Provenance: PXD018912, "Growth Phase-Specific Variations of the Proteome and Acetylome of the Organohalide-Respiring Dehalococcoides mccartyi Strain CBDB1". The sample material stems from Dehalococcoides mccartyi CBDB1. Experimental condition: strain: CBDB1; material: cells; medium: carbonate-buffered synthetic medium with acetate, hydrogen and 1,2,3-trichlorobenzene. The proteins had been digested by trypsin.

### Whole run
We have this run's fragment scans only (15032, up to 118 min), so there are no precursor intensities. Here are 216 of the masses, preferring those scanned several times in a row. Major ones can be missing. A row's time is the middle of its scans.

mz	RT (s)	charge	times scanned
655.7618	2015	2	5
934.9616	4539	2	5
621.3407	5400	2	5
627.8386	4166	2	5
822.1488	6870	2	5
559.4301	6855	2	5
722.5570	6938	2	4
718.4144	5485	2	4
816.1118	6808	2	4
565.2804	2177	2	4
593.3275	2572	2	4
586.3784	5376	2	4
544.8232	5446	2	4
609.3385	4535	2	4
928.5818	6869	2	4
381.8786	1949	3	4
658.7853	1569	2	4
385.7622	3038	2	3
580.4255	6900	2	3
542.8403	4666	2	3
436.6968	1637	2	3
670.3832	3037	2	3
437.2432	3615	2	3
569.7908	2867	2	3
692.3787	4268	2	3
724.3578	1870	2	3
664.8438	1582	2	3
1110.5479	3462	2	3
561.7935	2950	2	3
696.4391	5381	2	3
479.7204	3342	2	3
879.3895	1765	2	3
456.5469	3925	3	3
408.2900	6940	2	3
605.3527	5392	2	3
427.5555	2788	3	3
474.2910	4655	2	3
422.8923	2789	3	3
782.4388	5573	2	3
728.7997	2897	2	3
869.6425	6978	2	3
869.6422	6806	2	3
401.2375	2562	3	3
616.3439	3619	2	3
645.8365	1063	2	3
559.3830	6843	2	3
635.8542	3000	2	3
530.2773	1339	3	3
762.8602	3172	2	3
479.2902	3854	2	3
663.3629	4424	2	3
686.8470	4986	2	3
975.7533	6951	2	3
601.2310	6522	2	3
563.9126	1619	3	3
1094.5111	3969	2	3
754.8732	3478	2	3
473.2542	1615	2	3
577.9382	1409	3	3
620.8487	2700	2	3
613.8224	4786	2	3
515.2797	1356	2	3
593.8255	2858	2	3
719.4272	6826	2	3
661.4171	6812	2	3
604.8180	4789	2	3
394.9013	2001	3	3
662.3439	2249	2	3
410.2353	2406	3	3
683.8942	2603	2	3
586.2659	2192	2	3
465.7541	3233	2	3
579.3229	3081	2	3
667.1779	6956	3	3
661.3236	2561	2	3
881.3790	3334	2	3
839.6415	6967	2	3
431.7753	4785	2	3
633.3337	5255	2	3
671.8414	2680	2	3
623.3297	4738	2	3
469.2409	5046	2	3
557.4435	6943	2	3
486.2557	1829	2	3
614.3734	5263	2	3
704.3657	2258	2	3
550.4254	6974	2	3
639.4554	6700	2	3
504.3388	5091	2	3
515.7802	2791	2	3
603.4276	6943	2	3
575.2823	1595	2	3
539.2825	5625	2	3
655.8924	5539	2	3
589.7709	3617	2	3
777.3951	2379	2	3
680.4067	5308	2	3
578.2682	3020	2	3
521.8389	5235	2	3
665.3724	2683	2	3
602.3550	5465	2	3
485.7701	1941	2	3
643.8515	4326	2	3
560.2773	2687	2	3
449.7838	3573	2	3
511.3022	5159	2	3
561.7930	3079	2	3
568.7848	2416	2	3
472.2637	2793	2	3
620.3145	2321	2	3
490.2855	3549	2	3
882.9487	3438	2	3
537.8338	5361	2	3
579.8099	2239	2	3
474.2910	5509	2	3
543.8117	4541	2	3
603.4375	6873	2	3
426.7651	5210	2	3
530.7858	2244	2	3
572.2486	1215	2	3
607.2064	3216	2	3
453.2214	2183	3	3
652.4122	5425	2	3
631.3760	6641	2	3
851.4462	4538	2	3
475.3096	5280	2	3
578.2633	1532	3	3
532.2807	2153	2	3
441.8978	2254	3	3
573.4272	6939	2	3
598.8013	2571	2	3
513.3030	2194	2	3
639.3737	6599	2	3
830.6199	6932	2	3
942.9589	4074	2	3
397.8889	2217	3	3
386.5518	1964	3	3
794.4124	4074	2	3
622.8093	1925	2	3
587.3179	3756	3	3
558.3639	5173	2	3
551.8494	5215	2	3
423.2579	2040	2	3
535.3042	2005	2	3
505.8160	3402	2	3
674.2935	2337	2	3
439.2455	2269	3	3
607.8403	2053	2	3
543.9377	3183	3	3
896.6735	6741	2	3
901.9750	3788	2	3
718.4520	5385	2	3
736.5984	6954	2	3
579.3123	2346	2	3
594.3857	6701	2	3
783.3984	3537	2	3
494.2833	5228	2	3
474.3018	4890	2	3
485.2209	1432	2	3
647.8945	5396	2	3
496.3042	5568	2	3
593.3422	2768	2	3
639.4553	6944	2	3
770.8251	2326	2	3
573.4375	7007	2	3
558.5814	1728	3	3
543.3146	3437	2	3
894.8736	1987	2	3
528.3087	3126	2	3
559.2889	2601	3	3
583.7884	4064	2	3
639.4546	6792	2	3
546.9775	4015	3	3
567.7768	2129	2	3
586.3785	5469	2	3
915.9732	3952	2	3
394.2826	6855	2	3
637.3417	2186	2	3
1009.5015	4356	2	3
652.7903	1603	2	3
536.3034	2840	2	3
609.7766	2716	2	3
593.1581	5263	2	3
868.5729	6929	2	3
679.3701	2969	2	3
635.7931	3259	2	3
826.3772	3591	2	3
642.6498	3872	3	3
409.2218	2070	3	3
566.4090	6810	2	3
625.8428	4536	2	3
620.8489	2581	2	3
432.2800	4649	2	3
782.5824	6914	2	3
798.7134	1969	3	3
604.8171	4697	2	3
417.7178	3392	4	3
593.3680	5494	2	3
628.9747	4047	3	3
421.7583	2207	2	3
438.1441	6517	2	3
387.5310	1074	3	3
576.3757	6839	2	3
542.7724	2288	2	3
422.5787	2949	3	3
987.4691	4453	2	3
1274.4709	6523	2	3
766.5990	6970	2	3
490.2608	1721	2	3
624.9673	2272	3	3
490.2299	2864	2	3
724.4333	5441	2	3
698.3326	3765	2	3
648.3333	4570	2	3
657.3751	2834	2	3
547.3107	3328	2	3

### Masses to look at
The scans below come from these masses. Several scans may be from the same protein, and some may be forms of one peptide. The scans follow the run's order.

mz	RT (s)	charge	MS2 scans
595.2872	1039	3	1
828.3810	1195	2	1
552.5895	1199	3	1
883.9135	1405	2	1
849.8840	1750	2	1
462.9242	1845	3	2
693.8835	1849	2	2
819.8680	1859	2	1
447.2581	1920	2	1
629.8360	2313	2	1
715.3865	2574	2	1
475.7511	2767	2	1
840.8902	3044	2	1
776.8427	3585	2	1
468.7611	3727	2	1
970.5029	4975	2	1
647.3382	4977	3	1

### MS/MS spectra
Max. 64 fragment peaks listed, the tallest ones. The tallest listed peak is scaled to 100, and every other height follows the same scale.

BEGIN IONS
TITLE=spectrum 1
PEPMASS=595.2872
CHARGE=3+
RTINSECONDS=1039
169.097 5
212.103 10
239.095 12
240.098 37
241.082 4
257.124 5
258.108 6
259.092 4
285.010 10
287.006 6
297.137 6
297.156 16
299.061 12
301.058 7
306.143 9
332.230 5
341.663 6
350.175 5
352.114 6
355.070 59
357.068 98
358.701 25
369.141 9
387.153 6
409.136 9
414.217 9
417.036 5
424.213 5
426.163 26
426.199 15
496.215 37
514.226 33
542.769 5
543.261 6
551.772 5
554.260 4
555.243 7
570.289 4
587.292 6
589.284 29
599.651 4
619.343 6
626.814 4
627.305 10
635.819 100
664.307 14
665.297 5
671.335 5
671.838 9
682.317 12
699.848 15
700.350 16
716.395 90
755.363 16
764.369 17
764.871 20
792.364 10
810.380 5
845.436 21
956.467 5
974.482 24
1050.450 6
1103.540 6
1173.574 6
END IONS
Identified fragments: 169.097 int AP, 240.098 b2-NH3, 241.082 int EE-H2O, 257.124 b2, 258.108 int QE, 259.092 int EE, 297.156 int PAQ, 332.230 y3, 358.701 y7^2, 369.141 b3-NH3, 387.153 int QEE, 414.217 y8-H2O^2, 426.163 b4-NH3, 426.199 int PAQE, 496.215 b5-H2O, 514.226 b5, 542.769 y10-H2O^2, 543.261 y10-NH3^2, 551.772 y10^2, 555.243 int PAQEE, 570.289 int PSAEGK, 587.292 y11^2, 589.284 p-H2O^3, 619.343 y6, 626.814 y12-H2O^2, 627.305 y12-NH3^2, 635.819 y12^2, 664.307 b7-H2O, 671.335 y13^2, 682.317 b7, 699.848 y14^2, 700.350 y14^2 M+1, 716.395 y7, 755.363 y15-H2O^2, 764.369 y15^2, 764.871 y15^2 M+1, 792.364 b8-H2O, 810.380 b8, 845.436 y8, 956.467 y9-H2O, 974.482 y9, 1050.450 b10-H2O, 1173.574 y11
Leading candidate: QQEGAPAQEEPSAEGKK
Probability correct: 99%

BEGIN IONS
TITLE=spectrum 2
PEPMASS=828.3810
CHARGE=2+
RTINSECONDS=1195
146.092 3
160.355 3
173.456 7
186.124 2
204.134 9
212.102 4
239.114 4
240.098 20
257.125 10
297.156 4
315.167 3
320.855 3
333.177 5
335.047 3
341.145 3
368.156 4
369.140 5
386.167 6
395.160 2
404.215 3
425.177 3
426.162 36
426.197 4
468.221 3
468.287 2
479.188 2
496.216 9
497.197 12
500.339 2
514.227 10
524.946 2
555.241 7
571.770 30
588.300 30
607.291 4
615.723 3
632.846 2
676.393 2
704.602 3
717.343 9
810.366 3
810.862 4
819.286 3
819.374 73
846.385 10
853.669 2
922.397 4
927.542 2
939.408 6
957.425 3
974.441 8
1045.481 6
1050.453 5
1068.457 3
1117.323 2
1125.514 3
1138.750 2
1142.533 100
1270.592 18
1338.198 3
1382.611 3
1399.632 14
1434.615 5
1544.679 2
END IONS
Against scan 1, the neutral mass is about 128.09 Da lighter. The peaks in common include that scan's b2 and b5. Shifted by that mass: scan 1's y3 to 204.134 (y2 here), y7 to 588.300 (y6 here), y8 to 717.343 (y7 here), y9 to 846.385 (y8 here), y11 to 1045.481 (y10 here).
Identified fragments: 186.124 y2-H2O, 204.134 y2, 239.114 b2-H2O, 240.098 b2-NH3, 257.125 b2, 297.156 int PAQ, 315.167 y3-H2O, 333.177 y3, 368.156 b3-H2O, 369.140 b3-NH3, 386.167 b3, 404.215 y4, 425.177 b4-H2O, 426.162 b4-NH3, 426.197 int PAQE, 496.216 b5-H2O, 497.197 b5-NH3, 514.227 b5, 555.241 int PAQEE, 571.770 y11^2, 588.300 y6, 607.291 y12^2, 717.343 y7, 819.374 p-H2O^2, 846.385 y8, 922.397 b9-NH3, 957.425 y9-NH3, 974.441 y9, 1045.481 y10, 1050.453 b10-H2O, 1068.457 b10, 1125.514 y11-NH3, 1142.533 y11, 1270.592 y13, 1382.611 y14-NH3, 1399.632 y14, 1434.615 b14-H2O
Leading candidate: QQEGAPAQEEPSAEGK
Probability correct: 99%

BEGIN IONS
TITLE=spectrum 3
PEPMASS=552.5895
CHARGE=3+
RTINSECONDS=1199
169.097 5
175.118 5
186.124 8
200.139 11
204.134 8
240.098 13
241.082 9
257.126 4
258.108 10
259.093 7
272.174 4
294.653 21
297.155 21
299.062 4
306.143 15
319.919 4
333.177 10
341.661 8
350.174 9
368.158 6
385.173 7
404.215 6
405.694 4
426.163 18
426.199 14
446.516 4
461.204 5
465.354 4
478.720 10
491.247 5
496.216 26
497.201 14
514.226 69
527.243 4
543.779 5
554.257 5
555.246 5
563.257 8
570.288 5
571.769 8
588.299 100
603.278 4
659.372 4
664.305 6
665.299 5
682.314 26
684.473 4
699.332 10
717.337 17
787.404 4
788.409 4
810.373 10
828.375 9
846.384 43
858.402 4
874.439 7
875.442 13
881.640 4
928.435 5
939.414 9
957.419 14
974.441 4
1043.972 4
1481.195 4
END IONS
The same neutral mass as scan 2, in a different charge state and at about the same time. Recurring here: scan 2's y2, y3, y4, y6, y7, y8, y9 and y11^2.
Identified fragments: 169.097 int AP, 186.124 y2-H2O, 204.134 y2, 240.098 b2-NH3, 241.082 int EE-H2O, 257.126 b2, 258.108 int QE, 259.093 int EE, 294.653 y6^2, 297.155 int PAQ, 333.177 y3, 368.158 b3-H2O, 385.173 int EPSA, 404.215 y4, 426.163 b4-NH3, 426.199 int PAQE, 478.720 y9-H2O^2, 491.247 y5, 496.216 b5-H2O, 497.201 b5-NH3, 514.226 b5, 563.257 y11-NH3^2, 570.288 y6-H2O, 571.769 y11^2, 588.299 y6, 664.305 b7-H2O, 682.314 b7, 699.332 y7-H2O, 717.337 y7, 810.373 b8, 828.375 y8-H2O, 846.384 y8, 939.414 b9, 957.419 y9-NH3, 974.441 y9
Leading candidate: QQEGAPAQEEPSAEGK
Probability correct: 99%

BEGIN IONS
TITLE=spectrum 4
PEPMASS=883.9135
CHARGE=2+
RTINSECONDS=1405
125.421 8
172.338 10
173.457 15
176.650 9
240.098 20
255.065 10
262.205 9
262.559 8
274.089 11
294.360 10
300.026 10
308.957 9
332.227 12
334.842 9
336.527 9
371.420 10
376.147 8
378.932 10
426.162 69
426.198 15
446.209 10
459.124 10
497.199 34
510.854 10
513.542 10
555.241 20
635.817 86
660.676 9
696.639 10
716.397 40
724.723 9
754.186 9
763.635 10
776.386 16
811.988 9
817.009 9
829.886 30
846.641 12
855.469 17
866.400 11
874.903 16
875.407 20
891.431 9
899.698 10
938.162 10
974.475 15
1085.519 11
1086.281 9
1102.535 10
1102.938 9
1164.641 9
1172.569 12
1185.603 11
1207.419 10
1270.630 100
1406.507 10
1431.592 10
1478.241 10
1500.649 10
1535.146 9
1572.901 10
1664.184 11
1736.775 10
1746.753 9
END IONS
Relative to scan 1, the neutral mass is about 17.03 Da lighter. Shared peaks include scan 1's y3, y7, y9 and y12^2. Moved by the same mass: that scan's b2 to 240.098, b5 to 497.199.
Identified fragments: 240.098 b2, 332.227 y3, 426.162 b4, 426.198 int PAQE, 497.199 b5, 555.241 int PAQEE, 635.817 y12^2, 716.397 y7, 874.903 p-H2O^2, 875.407 p-NH3^2, 974.475 y9, 1085.519 y10-NH3, 1102.535 y10, 1270.630 y12
Leading candidate: (-17.03)-QQEGAPAQEEPSAEGKK
Probability correct: 90%

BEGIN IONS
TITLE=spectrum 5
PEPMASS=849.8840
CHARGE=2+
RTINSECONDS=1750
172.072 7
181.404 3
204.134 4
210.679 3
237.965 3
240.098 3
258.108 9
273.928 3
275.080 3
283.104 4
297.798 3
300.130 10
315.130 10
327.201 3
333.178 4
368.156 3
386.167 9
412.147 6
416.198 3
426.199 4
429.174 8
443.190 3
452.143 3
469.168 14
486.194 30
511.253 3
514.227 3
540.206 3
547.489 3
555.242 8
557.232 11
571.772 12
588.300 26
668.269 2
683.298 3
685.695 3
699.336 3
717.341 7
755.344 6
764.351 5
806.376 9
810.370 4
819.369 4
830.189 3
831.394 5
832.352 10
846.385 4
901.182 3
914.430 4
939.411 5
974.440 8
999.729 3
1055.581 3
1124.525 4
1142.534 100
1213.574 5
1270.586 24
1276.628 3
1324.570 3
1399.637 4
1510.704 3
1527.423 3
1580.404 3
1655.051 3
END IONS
Relative to scan 2, this peptide measures about 43.01 Da heavier. The peaks in common include that scan's y6, y7, y8, y9, y11, y11^2, y13 and y14. Shifted by that mass: scan 2's b2 to 300.130, b3 to 429.174, b5 to 557.232.
Identified fragments: 172.072 b1, 204.134 y2, 240.098 int QE-H2O, 258.108 int QE, 283.104 b2-NH3, 300.130 b2, 315.130 int QEG, 333.178 y3, 386.167 int QEGA, 412.147 b3-NH3, 426.199 int PAQE, 429.174 b3, 469.168 b4-NH3, 486.194 b4, 540.206 b5-NH3, 555.242 int PAQEE, 557.232 b5, 571.772 y11^2, 588.300 y6, 699.336 y7-H2O, 717.341 y7, 755.344 y15-H2O^2, 764.351 y15^2, 846.385 y8, 974.440 y9, 1124.525 y11-H2O, 1142.534 y11, 1213.574 y12, 1270.586 y13, 1399.637 y14
Leading candidate: (+43.01)-QQEGAPAQEEPSAEGK
Probability correct: 90%

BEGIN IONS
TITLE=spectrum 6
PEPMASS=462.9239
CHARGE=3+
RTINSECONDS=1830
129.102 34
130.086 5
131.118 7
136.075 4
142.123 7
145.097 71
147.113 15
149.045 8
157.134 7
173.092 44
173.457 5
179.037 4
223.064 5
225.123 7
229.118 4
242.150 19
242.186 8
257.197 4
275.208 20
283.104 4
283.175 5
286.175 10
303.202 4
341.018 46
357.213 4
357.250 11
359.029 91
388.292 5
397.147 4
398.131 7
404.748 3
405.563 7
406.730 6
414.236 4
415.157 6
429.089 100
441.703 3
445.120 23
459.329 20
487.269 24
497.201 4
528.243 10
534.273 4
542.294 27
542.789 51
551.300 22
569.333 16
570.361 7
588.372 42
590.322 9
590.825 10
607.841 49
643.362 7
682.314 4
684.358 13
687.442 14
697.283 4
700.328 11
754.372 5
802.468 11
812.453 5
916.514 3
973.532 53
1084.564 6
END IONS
Identified fragments: 129.102 y1-H2O, 130.086 y1-NH3, 145.097 a2, 147.113 y1, 173.092 b2, 229.118 int VE, 242.150 int LQ, 242.186 int IK, 257.197 y2-H2O, 275.208 y2, 286.175 b3, 388.292 y3, 405.563 y11^3, 414.236 b4, 415.157 int QGND, 459.329 y4, 487.269 y9^2, 542.294 y10-H2O^2, 542.789 y10-NH3^2, 551.300 y10^2, 570.361 y5-H2O, 588.372 y5, 607.841 y11^2, 643.362 y12^2, 682.314 b7-H2O, 687.442 y6, 700.328 b7, 802.468 y7, 916.514 y8, 973.532 y9, 1084.564 y10-NH3
Leading candidate: TALQGNDVEAIKK
Probability correct: 99%

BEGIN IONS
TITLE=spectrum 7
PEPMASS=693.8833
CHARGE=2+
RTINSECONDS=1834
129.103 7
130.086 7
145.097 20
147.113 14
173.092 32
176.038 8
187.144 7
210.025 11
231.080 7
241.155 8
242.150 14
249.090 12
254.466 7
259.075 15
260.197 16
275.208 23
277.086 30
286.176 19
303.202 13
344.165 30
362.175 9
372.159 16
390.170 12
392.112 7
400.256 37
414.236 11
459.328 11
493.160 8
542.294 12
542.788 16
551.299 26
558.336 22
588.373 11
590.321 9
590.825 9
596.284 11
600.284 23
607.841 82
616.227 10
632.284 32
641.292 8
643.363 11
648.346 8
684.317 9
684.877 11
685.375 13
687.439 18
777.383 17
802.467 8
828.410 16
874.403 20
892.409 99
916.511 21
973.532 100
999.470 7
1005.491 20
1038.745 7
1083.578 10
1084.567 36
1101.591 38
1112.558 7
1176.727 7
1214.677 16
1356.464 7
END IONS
Same neutral mass as scan 6, in a different charge state and at about the same time. The peaks in common include that scan's y5, y6, y7, y8, y9, y10^2, y11^2 and y12^2.
Identified fragments: 129.103 y1-H2O, 130.086 y1-NH3, 145.097 a2, 147.113 y1, 173.092 b2, 242.150 int LQ, 275.208 y2, 286.176 b3, 414.236 b4, 459.328 y4, 542.294 y10-H2O^2, 542.788 y10-NH3^2, 551.299 y10^2, 588.373 y5, 607.841 y11^2, 643.363 y12^2, 684.877 p-H2O^2, 685.375 p-NH3^2, 687.439 y6, 802.467 y7, 916.511 y8, 973.532 y9, 999.470 b10, 1083.578 y10-H2O, 1084.567 y10-NH3, 1101.591 y10, 1112.558 b11, 1214.677 y11
Leading candidate: TALQGNDVEAIKK
Probability correct: 99%

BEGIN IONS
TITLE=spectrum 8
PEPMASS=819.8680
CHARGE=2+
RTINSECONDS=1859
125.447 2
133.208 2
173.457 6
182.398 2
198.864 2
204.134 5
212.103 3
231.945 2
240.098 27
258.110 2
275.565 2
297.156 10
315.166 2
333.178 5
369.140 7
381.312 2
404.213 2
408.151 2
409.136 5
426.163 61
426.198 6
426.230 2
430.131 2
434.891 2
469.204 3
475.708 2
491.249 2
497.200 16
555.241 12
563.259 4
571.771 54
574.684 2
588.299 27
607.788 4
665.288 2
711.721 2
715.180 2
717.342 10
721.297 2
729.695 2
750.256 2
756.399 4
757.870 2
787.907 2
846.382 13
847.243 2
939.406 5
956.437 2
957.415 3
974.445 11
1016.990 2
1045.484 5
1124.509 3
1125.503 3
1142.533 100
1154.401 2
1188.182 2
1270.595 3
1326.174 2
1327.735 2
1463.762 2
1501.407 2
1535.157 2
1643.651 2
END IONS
Compared with scan 3, the neutral mass is about 17.03 Da lighter. Recurring here: that scan's y3, y4, y5, y6, y7, y8, y9 and y11^2. Shifted by that mass: scan 3's b2 to 240.098, b5 to 497.200, b7 to 665.288.
Identified fragments: 204.134 y2, 212.103 a2, 240.098 b2, 258.110 int QE, 297.156 int PAQ, 315.166 y3-H2O, 333.178 y3, 369.140 b3, 404.213 y4, 408.151 b4-H2O, 409.136 b4-NH3, 426.163 b4, 426.198 int PAQE, 469.204 a5, 491.249 y5, 497.200 b5, 555.241 int PAQEE, 563.259 y11-NH3^2, 571.771 y11^2, 588.299 y6, 665.288 b7, 717.342 y7, 846.382 y8, 956.437 y9-H2O, 957.415 y9-NH3, 974.445 y9, 1045.484 y10, 1125.503 y11-NH3, 1142.533 y11, 1270.595 y13
Leading candidate: (-17.03)-QQEGAPAQEEPSAEGK
Probability correct: 99%

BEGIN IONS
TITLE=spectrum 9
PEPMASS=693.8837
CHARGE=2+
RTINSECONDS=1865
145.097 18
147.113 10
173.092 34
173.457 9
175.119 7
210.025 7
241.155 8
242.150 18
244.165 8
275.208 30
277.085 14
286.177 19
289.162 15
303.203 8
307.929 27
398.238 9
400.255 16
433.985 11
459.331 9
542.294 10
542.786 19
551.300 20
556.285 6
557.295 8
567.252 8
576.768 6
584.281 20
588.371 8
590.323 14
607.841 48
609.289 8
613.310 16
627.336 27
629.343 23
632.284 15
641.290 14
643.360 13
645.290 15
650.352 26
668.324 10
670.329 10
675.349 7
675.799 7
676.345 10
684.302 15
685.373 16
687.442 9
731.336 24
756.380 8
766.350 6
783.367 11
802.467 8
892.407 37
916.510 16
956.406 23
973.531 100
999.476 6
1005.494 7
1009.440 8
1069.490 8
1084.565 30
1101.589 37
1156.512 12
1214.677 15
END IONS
The same precursor as scan 7. Recurring here: that scan's y7, y8, y9, y10, y10^2, y11, y11^2 and y12^2.
Identified fragments: 145.097 a2, 147.113 y1, 173.092 b2, 242.150 int LQ, 275.208 y2, 286.177 b3, 459.331 y4, 542.294 y10-H2O^2, 542.786 y10-NH3^2, 551.300 y10^2, 588.371 y5, 607.841 y11^2, 643.360 y12^2, 685.373 p-NH3^2, 687.442 y6, 802.467 y7, 916.510 y8, 973.531 y9, 999.476 b10, 1084.565 y10-NH3, 1101.589 y10, 1214.677 y11
Leading candidate: TALQGNDVEAIKK
Probability correct: 99%

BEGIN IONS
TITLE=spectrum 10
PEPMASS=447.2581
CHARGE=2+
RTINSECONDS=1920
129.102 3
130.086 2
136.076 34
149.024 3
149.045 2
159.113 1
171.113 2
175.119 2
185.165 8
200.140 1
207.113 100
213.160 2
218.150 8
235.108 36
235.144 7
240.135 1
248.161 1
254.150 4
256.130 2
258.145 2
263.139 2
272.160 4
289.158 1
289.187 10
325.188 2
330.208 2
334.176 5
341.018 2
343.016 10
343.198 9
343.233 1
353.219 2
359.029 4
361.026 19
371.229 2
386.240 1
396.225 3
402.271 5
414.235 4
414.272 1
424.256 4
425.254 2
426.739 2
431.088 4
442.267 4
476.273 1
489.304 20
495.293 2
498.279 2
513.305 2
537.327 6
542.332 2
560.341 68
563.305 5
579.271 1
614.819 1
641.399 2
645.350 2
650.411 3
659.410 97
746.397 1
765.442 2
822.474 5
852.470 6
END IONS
Identified fragments: 129.102 y1-H2O, 130.086 y1-NH3, 136.076 imm Y, 171.113 int VA, 200.140 y2-H2O, 207.113 a2, 218.150 y2, 235.108 b2, 235.144 int YV-CO, 240.135 int VAS-H2O, 258.145 int VAS, 263.139 int YV, 272.160 y3-NH3, 289.187 y3, 330.208 y7^2, 334.176 b3, 343.198 int ASLA, 371.229 int VASL, 402.271 y4, 489.304 y5, 542.332 y6-H2O, 560.341 y6, 641.399 y7-H2O, 659.410 y7, 822.474 y8
Leading candidate: AYVASLAAK
Probability correct: 99%

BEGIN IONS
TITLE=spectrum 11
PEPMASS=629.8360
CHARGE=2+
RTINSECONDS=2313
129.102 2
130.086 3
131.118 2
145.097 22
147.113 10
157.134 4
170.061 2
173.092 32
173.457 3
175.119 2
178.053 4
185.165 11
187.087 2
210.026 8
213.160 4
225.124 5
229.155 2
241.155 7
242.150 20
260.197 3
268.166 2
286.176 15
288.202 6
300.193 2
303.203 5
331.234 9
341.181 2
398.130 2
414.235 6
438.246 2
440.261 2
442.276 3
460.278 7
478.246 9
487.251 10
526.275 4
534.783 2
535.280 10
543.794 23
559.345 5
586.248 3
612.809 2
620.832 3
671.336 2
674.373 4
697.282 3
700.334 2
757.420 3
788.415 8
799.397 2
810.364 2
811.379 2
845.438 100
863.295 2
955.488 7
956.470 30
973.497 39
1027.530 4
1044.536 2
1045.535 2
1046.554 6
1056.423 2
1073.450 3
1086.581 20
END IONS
Against scan 6, this peptide measures about 128.09 Da lighter. The peaks in common include scan 6's b2, b3, b4, b7 and y1. Shifted by that mass: that scan's y3 to 260.197 (y2 here), y4 to 331.234 (y3 here), y5 to 460.278 (y4 here), y6 to 559.345 (y5 here), y7 to 674.373 (y6 here).
Identified fragments: 129.102 y1-H2O, 130.086 y1-NH3, 145.097 a2, 147.113 y1, 173.092 b2, 242.150 int LQ, 260.197 y2, 268.166 b3-H2O, 286.176 b3, 331.234 y3, 414.235 b4, 460.278 y4, 478.246 y9-H2O^2, 487.251 y9^2, 534.783 y10-H2O^2, 535.280 y10-NH3^2, 543.794 y10^2, 559.345 y5, 620.832 p-H2O^2, 674.373 y6, 700.334 b7, 788.415 y7, 799.397 b8, 845.438 y8, 955.488 y9-H2O, 956.470 y9-NH3, 973.497 y9, 1086.581 y10
Leading candidate: TALQGNDVEAIK
Probability correct: 99%

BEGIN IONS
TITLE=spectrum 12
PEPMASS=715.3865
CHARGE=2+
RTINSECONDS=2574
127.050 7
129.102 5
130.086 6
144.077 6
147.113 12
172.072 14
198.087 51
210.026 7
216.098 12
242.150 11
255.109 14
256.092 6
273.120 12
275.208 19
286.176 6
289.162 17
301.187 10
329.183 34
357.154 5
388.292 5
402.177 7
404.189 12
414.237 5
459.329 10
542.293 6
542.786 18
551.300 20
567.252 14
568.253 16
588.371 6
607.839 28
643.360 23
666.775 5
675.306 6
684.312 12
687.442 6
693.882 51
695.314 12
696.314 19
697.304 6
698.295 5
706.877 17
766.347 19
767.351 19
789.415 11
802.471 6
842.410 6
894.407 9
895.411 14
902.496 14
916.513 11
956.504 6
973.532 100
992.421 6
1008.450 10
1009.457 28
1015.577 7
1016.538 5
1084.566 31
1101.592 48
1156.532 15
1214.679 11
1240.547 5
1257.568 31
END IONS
Relative to scan 9, this peptide measures about 43.01 Da heavier. The peaks in common include scan 9's y7, y8, y9, y10, y10^2, y11, y11^2 and y12^2. Moved by the same mass: scan 9's b2 to 216.098, b3 to 329.183.
Identified fragments: 129.102 y1-H2O, 130.086 y1-NH3, 144.077 int GN-CO, 147.113 y1, 172.072 int GN, 198.087 b2-H2O, 216.098 b2, 242.150 int LQ, 275.208 y2, 301.187 a3, 329.183 b3, 388.292 y3, 459.329 y4, 542.293 y10-H2O^2, 542.786 y10-NH3^2, 551.300 y10^2, 588.371 y5, 607.839 y11^2, 643.360 y12^2, 687.442 y6, 706.877 p-NH3^2, 802.471 y7, 842.410 b8, 916.513 y8, 956.504 y9-NH3, 973.532 y9, 1084.566 y10-NH3, 1101.592 y10, 1214.679 y11
Leading candidate: (+43.01)-TALQGNDVEAIKK
Probability correct: 90%

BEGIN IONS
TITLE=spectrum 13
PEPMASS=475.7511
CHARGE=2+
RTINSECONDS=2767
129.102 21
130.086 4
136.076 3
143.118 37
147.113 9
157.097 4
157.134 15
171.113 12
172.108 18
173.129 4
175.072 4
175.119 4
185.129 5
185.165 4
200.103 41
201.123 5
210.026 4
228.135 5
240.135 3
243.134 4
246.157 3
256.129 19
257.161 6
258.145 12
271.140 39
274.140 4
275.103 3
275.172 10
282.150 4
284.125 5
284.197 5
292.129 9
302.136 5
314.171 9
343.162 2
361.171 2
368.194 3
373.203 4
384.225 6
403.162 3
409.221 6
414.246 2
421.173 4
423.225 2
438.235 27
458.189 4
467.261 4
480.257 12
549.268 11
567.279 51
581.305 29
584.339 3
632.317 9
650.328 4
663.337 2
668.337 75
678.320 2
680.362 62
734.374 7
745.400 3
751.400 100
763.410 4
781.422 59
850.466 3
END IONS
Identified fragments: 129.102 y1-H2O, 130.086 y1-NH3, 136.076 imm Y, 143.118 int VA-CO, 147.113 y1, 157.134 int AI-CO, 171.113 int VA, 172.108 a2, 185.129 int AI, 200.103 b2, 243.134 int IE, 257.161 y2-H2O, 258.145 y2-NH3, 271.140 b3, 275.172 y2, 284.197 int VAI, 292.129 int YQ, 314.171 int AIE, 384.225 b4, 403.162 int EYQ-H2O, 421.173 int EYQ, 438.235 y3, 549.268 y4-H2O, 567.279 y4, 663.337 y5-NH3, 680.362 y5, 734.374 y6-NH3, 751.400 y6, 850.466 y7
Leading candidate: (+43.01)-GVAIEYQK
Probability correct: 85%
Competing matches: something else (prob. 15%)

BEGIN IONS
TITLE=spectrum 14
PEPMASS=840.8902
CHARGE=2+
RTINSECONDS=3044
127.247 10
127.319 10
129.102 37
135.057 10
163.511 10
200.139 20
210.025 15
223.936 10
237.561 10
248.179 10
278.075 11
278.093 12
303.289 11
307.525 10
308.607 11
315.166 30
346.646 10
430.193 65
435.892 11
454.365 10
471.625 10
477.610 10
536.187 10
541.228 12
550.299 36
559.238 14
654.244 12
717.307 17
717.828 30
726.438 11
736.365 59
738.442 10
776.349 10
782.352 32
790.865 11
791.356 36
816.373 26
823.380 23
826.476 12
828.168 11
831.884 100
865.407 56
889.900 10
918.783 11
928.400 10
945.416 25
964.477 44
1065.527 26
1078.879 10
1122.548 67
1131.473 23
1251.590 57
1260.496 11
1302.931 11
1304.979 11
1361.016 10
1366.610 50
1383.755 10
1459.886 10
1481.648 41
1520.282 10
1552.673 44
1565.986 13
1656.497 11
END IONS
Identified fragments: 200.139 b2, 315.166 b3, 430.193 b4, 541.228 b5-H2O, 550.299 y4, 559.238 b5, 717.307 b7, 717.828 b13^2, 736.365 y6, 782.352 b14^2, 816.373 b8, 831.884 p-H2O^2, 865.407 y7, 928.400 b9-NH3, 945.416 b9, 964.477 y8, 1065.527 y9, 1122.548 y10, 1131.473 b11, 1251.590 y11, 1366.610 y12, 1481.648 y13, 1552.673 y14
Leading candidate: KADDEGTVEGEFREV
Probability correct: 99%

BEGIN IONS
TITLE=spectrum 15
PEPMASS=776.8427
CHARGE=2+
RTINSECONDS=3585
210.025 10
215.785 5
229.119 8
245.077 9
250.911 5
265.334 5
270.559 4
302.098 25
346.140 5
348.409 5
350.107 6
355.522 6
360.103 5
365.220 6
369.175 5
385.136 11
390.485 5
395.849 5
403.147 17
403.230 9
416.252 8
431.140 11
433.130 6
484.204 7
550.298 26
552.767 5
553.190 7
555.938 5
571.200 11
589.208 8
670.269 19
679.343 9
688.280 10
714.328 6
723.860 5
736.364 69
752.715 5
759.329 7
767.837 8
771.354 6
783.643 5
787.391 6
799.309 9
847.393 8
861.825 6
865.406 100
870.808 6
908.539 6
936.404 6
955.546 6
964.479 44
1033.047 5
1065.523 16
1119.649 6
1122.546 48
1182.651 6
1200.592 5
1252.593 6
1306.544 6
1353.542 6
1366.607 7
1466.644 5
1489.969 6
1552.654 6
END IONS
Compared with scan 14, the neutral mass is about 128.10 Da lighter. Shared peaks include scan 14's y4, y6, y7, y8, y9, y10 and y12. Shifted by that mass: scan 14's b4 to 302.098 (b3 here), b5 to 431.140 (b4 here), b7 to 589.208 (b6 here), b8 to 688.280 (b7 here).
Identified fragments: 229.119 y2-H2O, 245.077 int DE, 302.098 b3, 360.103 int DDE, 403.147 a4, 403.230 y3, 431.140 b4, 550.298 y4, 552.767 y10-H2O^2, 571.200 b6-H2O, 589.208 b6, 670.269 b7-H2O, 679.343 y5, 688.280 b7, 736.364 y6, 767.837 p-H2O^2, 799.309 b8-H2O, 847.393 y7-H2O, 865.406 y7, 964.479 y8, 1065.523 y9, 1122.546 y10, 1306.544 b12, 1366.607 y12
Leading candidate: ADDEGTVEGEFREV
Probability correct: 99%

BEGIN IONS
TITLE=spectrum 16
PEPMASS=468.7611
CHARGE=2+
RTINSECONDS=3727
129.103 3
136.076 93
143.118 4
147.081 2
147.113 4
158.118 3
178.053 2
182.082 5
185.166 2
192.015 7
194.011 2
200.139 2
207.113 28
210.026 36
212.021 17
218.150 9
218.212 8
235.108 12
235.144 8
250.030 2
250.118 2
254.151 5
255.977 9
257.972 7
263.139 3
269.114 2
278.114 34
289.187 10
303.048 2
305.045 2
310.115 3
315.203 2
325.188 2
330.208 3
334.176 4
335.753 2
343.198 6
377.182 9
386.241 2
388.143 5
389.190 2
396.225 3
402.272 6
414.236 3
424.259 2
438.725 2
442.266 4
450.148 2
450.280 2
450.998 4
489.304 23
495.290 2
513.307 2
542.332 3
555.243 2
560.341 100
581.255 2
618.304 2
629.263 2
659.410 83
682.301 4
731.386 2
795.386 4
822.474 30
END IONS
Against scan 10, this peptide measures about 43.01 Da heavier. The peaks in common include that scan's y2, y3, y4, y5, y6, y7, y7^2 and y8. Shifted by that mass: scan 10's b2 to 278.114, b3 to 377.182.
Identified fragments: 129.103 y1-H2O, 136.076 imm Y, 147.113 y1, 200.139 y2-H2O, 218.150 y2, 235.144 int YV-CO, 250.118 a2, 263.139 int YV, 278.114 b2, 289.187 y3, 330.208 y7^2, 334.176 int YVA, 343.198 int ASLA, 377.182 b3, 402.272 y4, 489.304 y5, 542.332 y6-H2O, 560.341 y6, 659.410 y7, 822.474 y8
Leading candidate: (+43.01)-AYVASLAAK
Probability correct: 85%
Competing matches: something else (prob. 15%)

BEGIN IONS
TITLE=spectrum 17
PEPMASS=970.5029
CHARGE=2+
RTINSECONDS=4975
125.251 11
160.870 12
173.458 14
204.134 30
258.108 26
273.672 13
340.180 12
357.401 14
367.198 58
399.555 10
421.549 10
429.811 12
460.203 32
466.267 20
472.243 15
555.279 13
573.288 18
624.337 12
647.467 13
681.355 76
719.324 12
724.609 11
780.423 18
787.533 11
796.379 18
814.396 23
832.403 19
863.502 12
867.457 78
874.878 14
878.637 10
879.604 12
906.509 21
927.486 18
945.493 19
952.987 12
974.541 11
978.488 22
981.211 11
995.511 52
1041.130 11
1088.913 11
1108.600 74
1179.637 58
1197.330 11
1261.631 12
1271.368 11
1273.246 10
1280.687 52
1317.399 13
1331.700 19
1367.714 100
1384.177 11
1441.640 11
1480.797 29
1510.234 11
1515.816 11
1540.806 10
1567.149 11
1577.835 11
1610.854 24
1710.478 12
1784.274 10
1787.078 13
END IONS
Identified fragments: 204.134 y2, 258.108 int QE, 367.198 y3, 460.203 b4, 466.267 y4, 472.243 int TQEL, 555.279 b5-H2O, 573.288 b5, 624.337 y6, 681.355 y7, 780.423 y8, 814.396 b8-H2O, 832.403 b8, 867.457 y9, 927.486 b9-H2O, 945.493 b9, 978.488 y10-NH3, 995.511 y10, 1108.600 y11, 1179.637 y12, 1280.687 y13, 1367.714 y14, 1480.797 y15
Leading candidate: TTQELSTALQSVGSAVYGK
Probability correct: 99%

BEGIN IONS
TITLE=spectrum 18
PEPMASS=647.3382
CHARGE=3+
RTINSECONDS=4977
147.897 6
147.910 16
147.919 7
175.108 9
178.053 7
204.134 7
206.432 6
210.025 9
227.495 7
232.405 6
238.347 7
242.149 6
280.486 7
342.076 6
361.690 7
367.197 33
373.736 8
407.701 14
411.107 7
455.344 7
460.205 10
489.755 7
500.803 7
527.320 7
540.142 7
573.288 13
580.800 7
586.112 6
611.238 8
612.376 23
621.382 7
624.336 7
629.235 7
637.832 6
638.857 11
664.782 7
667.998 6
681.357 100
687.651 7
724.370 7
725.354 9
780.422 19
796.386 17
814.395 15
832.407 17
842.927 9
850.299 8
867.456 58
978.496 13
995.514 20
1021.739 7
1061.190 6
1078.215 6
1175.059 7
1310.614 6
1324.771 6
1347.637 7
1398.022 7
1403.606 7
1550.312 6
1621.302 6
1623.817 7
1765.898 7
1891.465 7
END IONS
The same neutral mass as scan 17, in a different charge state and at about the same time. The peaks in common include scan 17's b8, y2, y3, y6, y7, y8, y9 and y10.
Identified fragments: 175.108 a2, 204.134 y2, 242.149 int LQ, 367.197 y3, 460.205 b4, 573.288 b5, 624.336 y6, 681.357 y7, 780.422 y8, 814.395 b8-H2O, 832.407 b8, 867.456 y9, 978.496 y10-NH3, 995.514 y10
Leading candidate: TTQELSTALQSVGSAVYGK
Probability correct: 99%

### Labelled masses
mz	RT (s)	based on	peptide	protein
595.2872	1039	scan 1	QQEGAPAQEEPSAEGKK	dnaK
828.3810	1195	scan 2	QQEGAPAQEEPSAEGK	dnaK
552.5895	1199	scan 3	QQEGAPAQEEPSAEGK	dnaK
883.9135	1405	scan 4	(-17.03)-QQEGAPAQEEPSAEGKK	dnaK
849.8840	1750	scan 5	(+43.01)-QQEGAPAQEEPSAEGK	dnaK
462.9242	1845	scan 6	TALQGNDVEAIKK	dnaK
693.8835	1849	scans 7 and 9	TALQGNDVEAIKK	dnaK
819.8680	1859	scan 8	(-17.03)-QQEGAPAQEEPSAEGK	dnaK
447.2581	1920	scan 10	AYVASLAAK	cbdbA837
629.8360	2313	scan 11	TALQGNDVEAIK	dnaK
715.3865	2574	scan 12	(+43.01)-TALQGNDVEAIKK	dnaK
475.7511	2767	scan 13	(+43.01)-GVAIEYQK	cbdbA837
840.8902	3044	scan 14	KADDEGTVEGEFREV	dnaK
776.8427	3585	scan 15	ADDEGTVEGEFREV	dnaK
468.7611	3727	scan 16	(+43.01)-AYVASLAAK	cbdbA837
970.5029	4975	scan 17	TTQELSTALQSVGSAVYGK	dnaK
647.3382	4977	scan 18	TTQELSTALQSVGSAVYGK	dnaK

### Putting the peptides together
- Scans 1, 2, 3, 4, 5, 6, 7, 8, 9, 11, 12, 14, 15, 17 and 18: 7 peptides of Chaperone protein DnaK (dnaK, Q3ZYV1). These scans cover residues 574-636 of its 636 residues.
- Scans 10, 13 and 16: 2 peptides of Uncharacterized protein (cbdbA837, A0A916P4V5). These scans cover residues 2-9 and 52-60 of its 71 residues.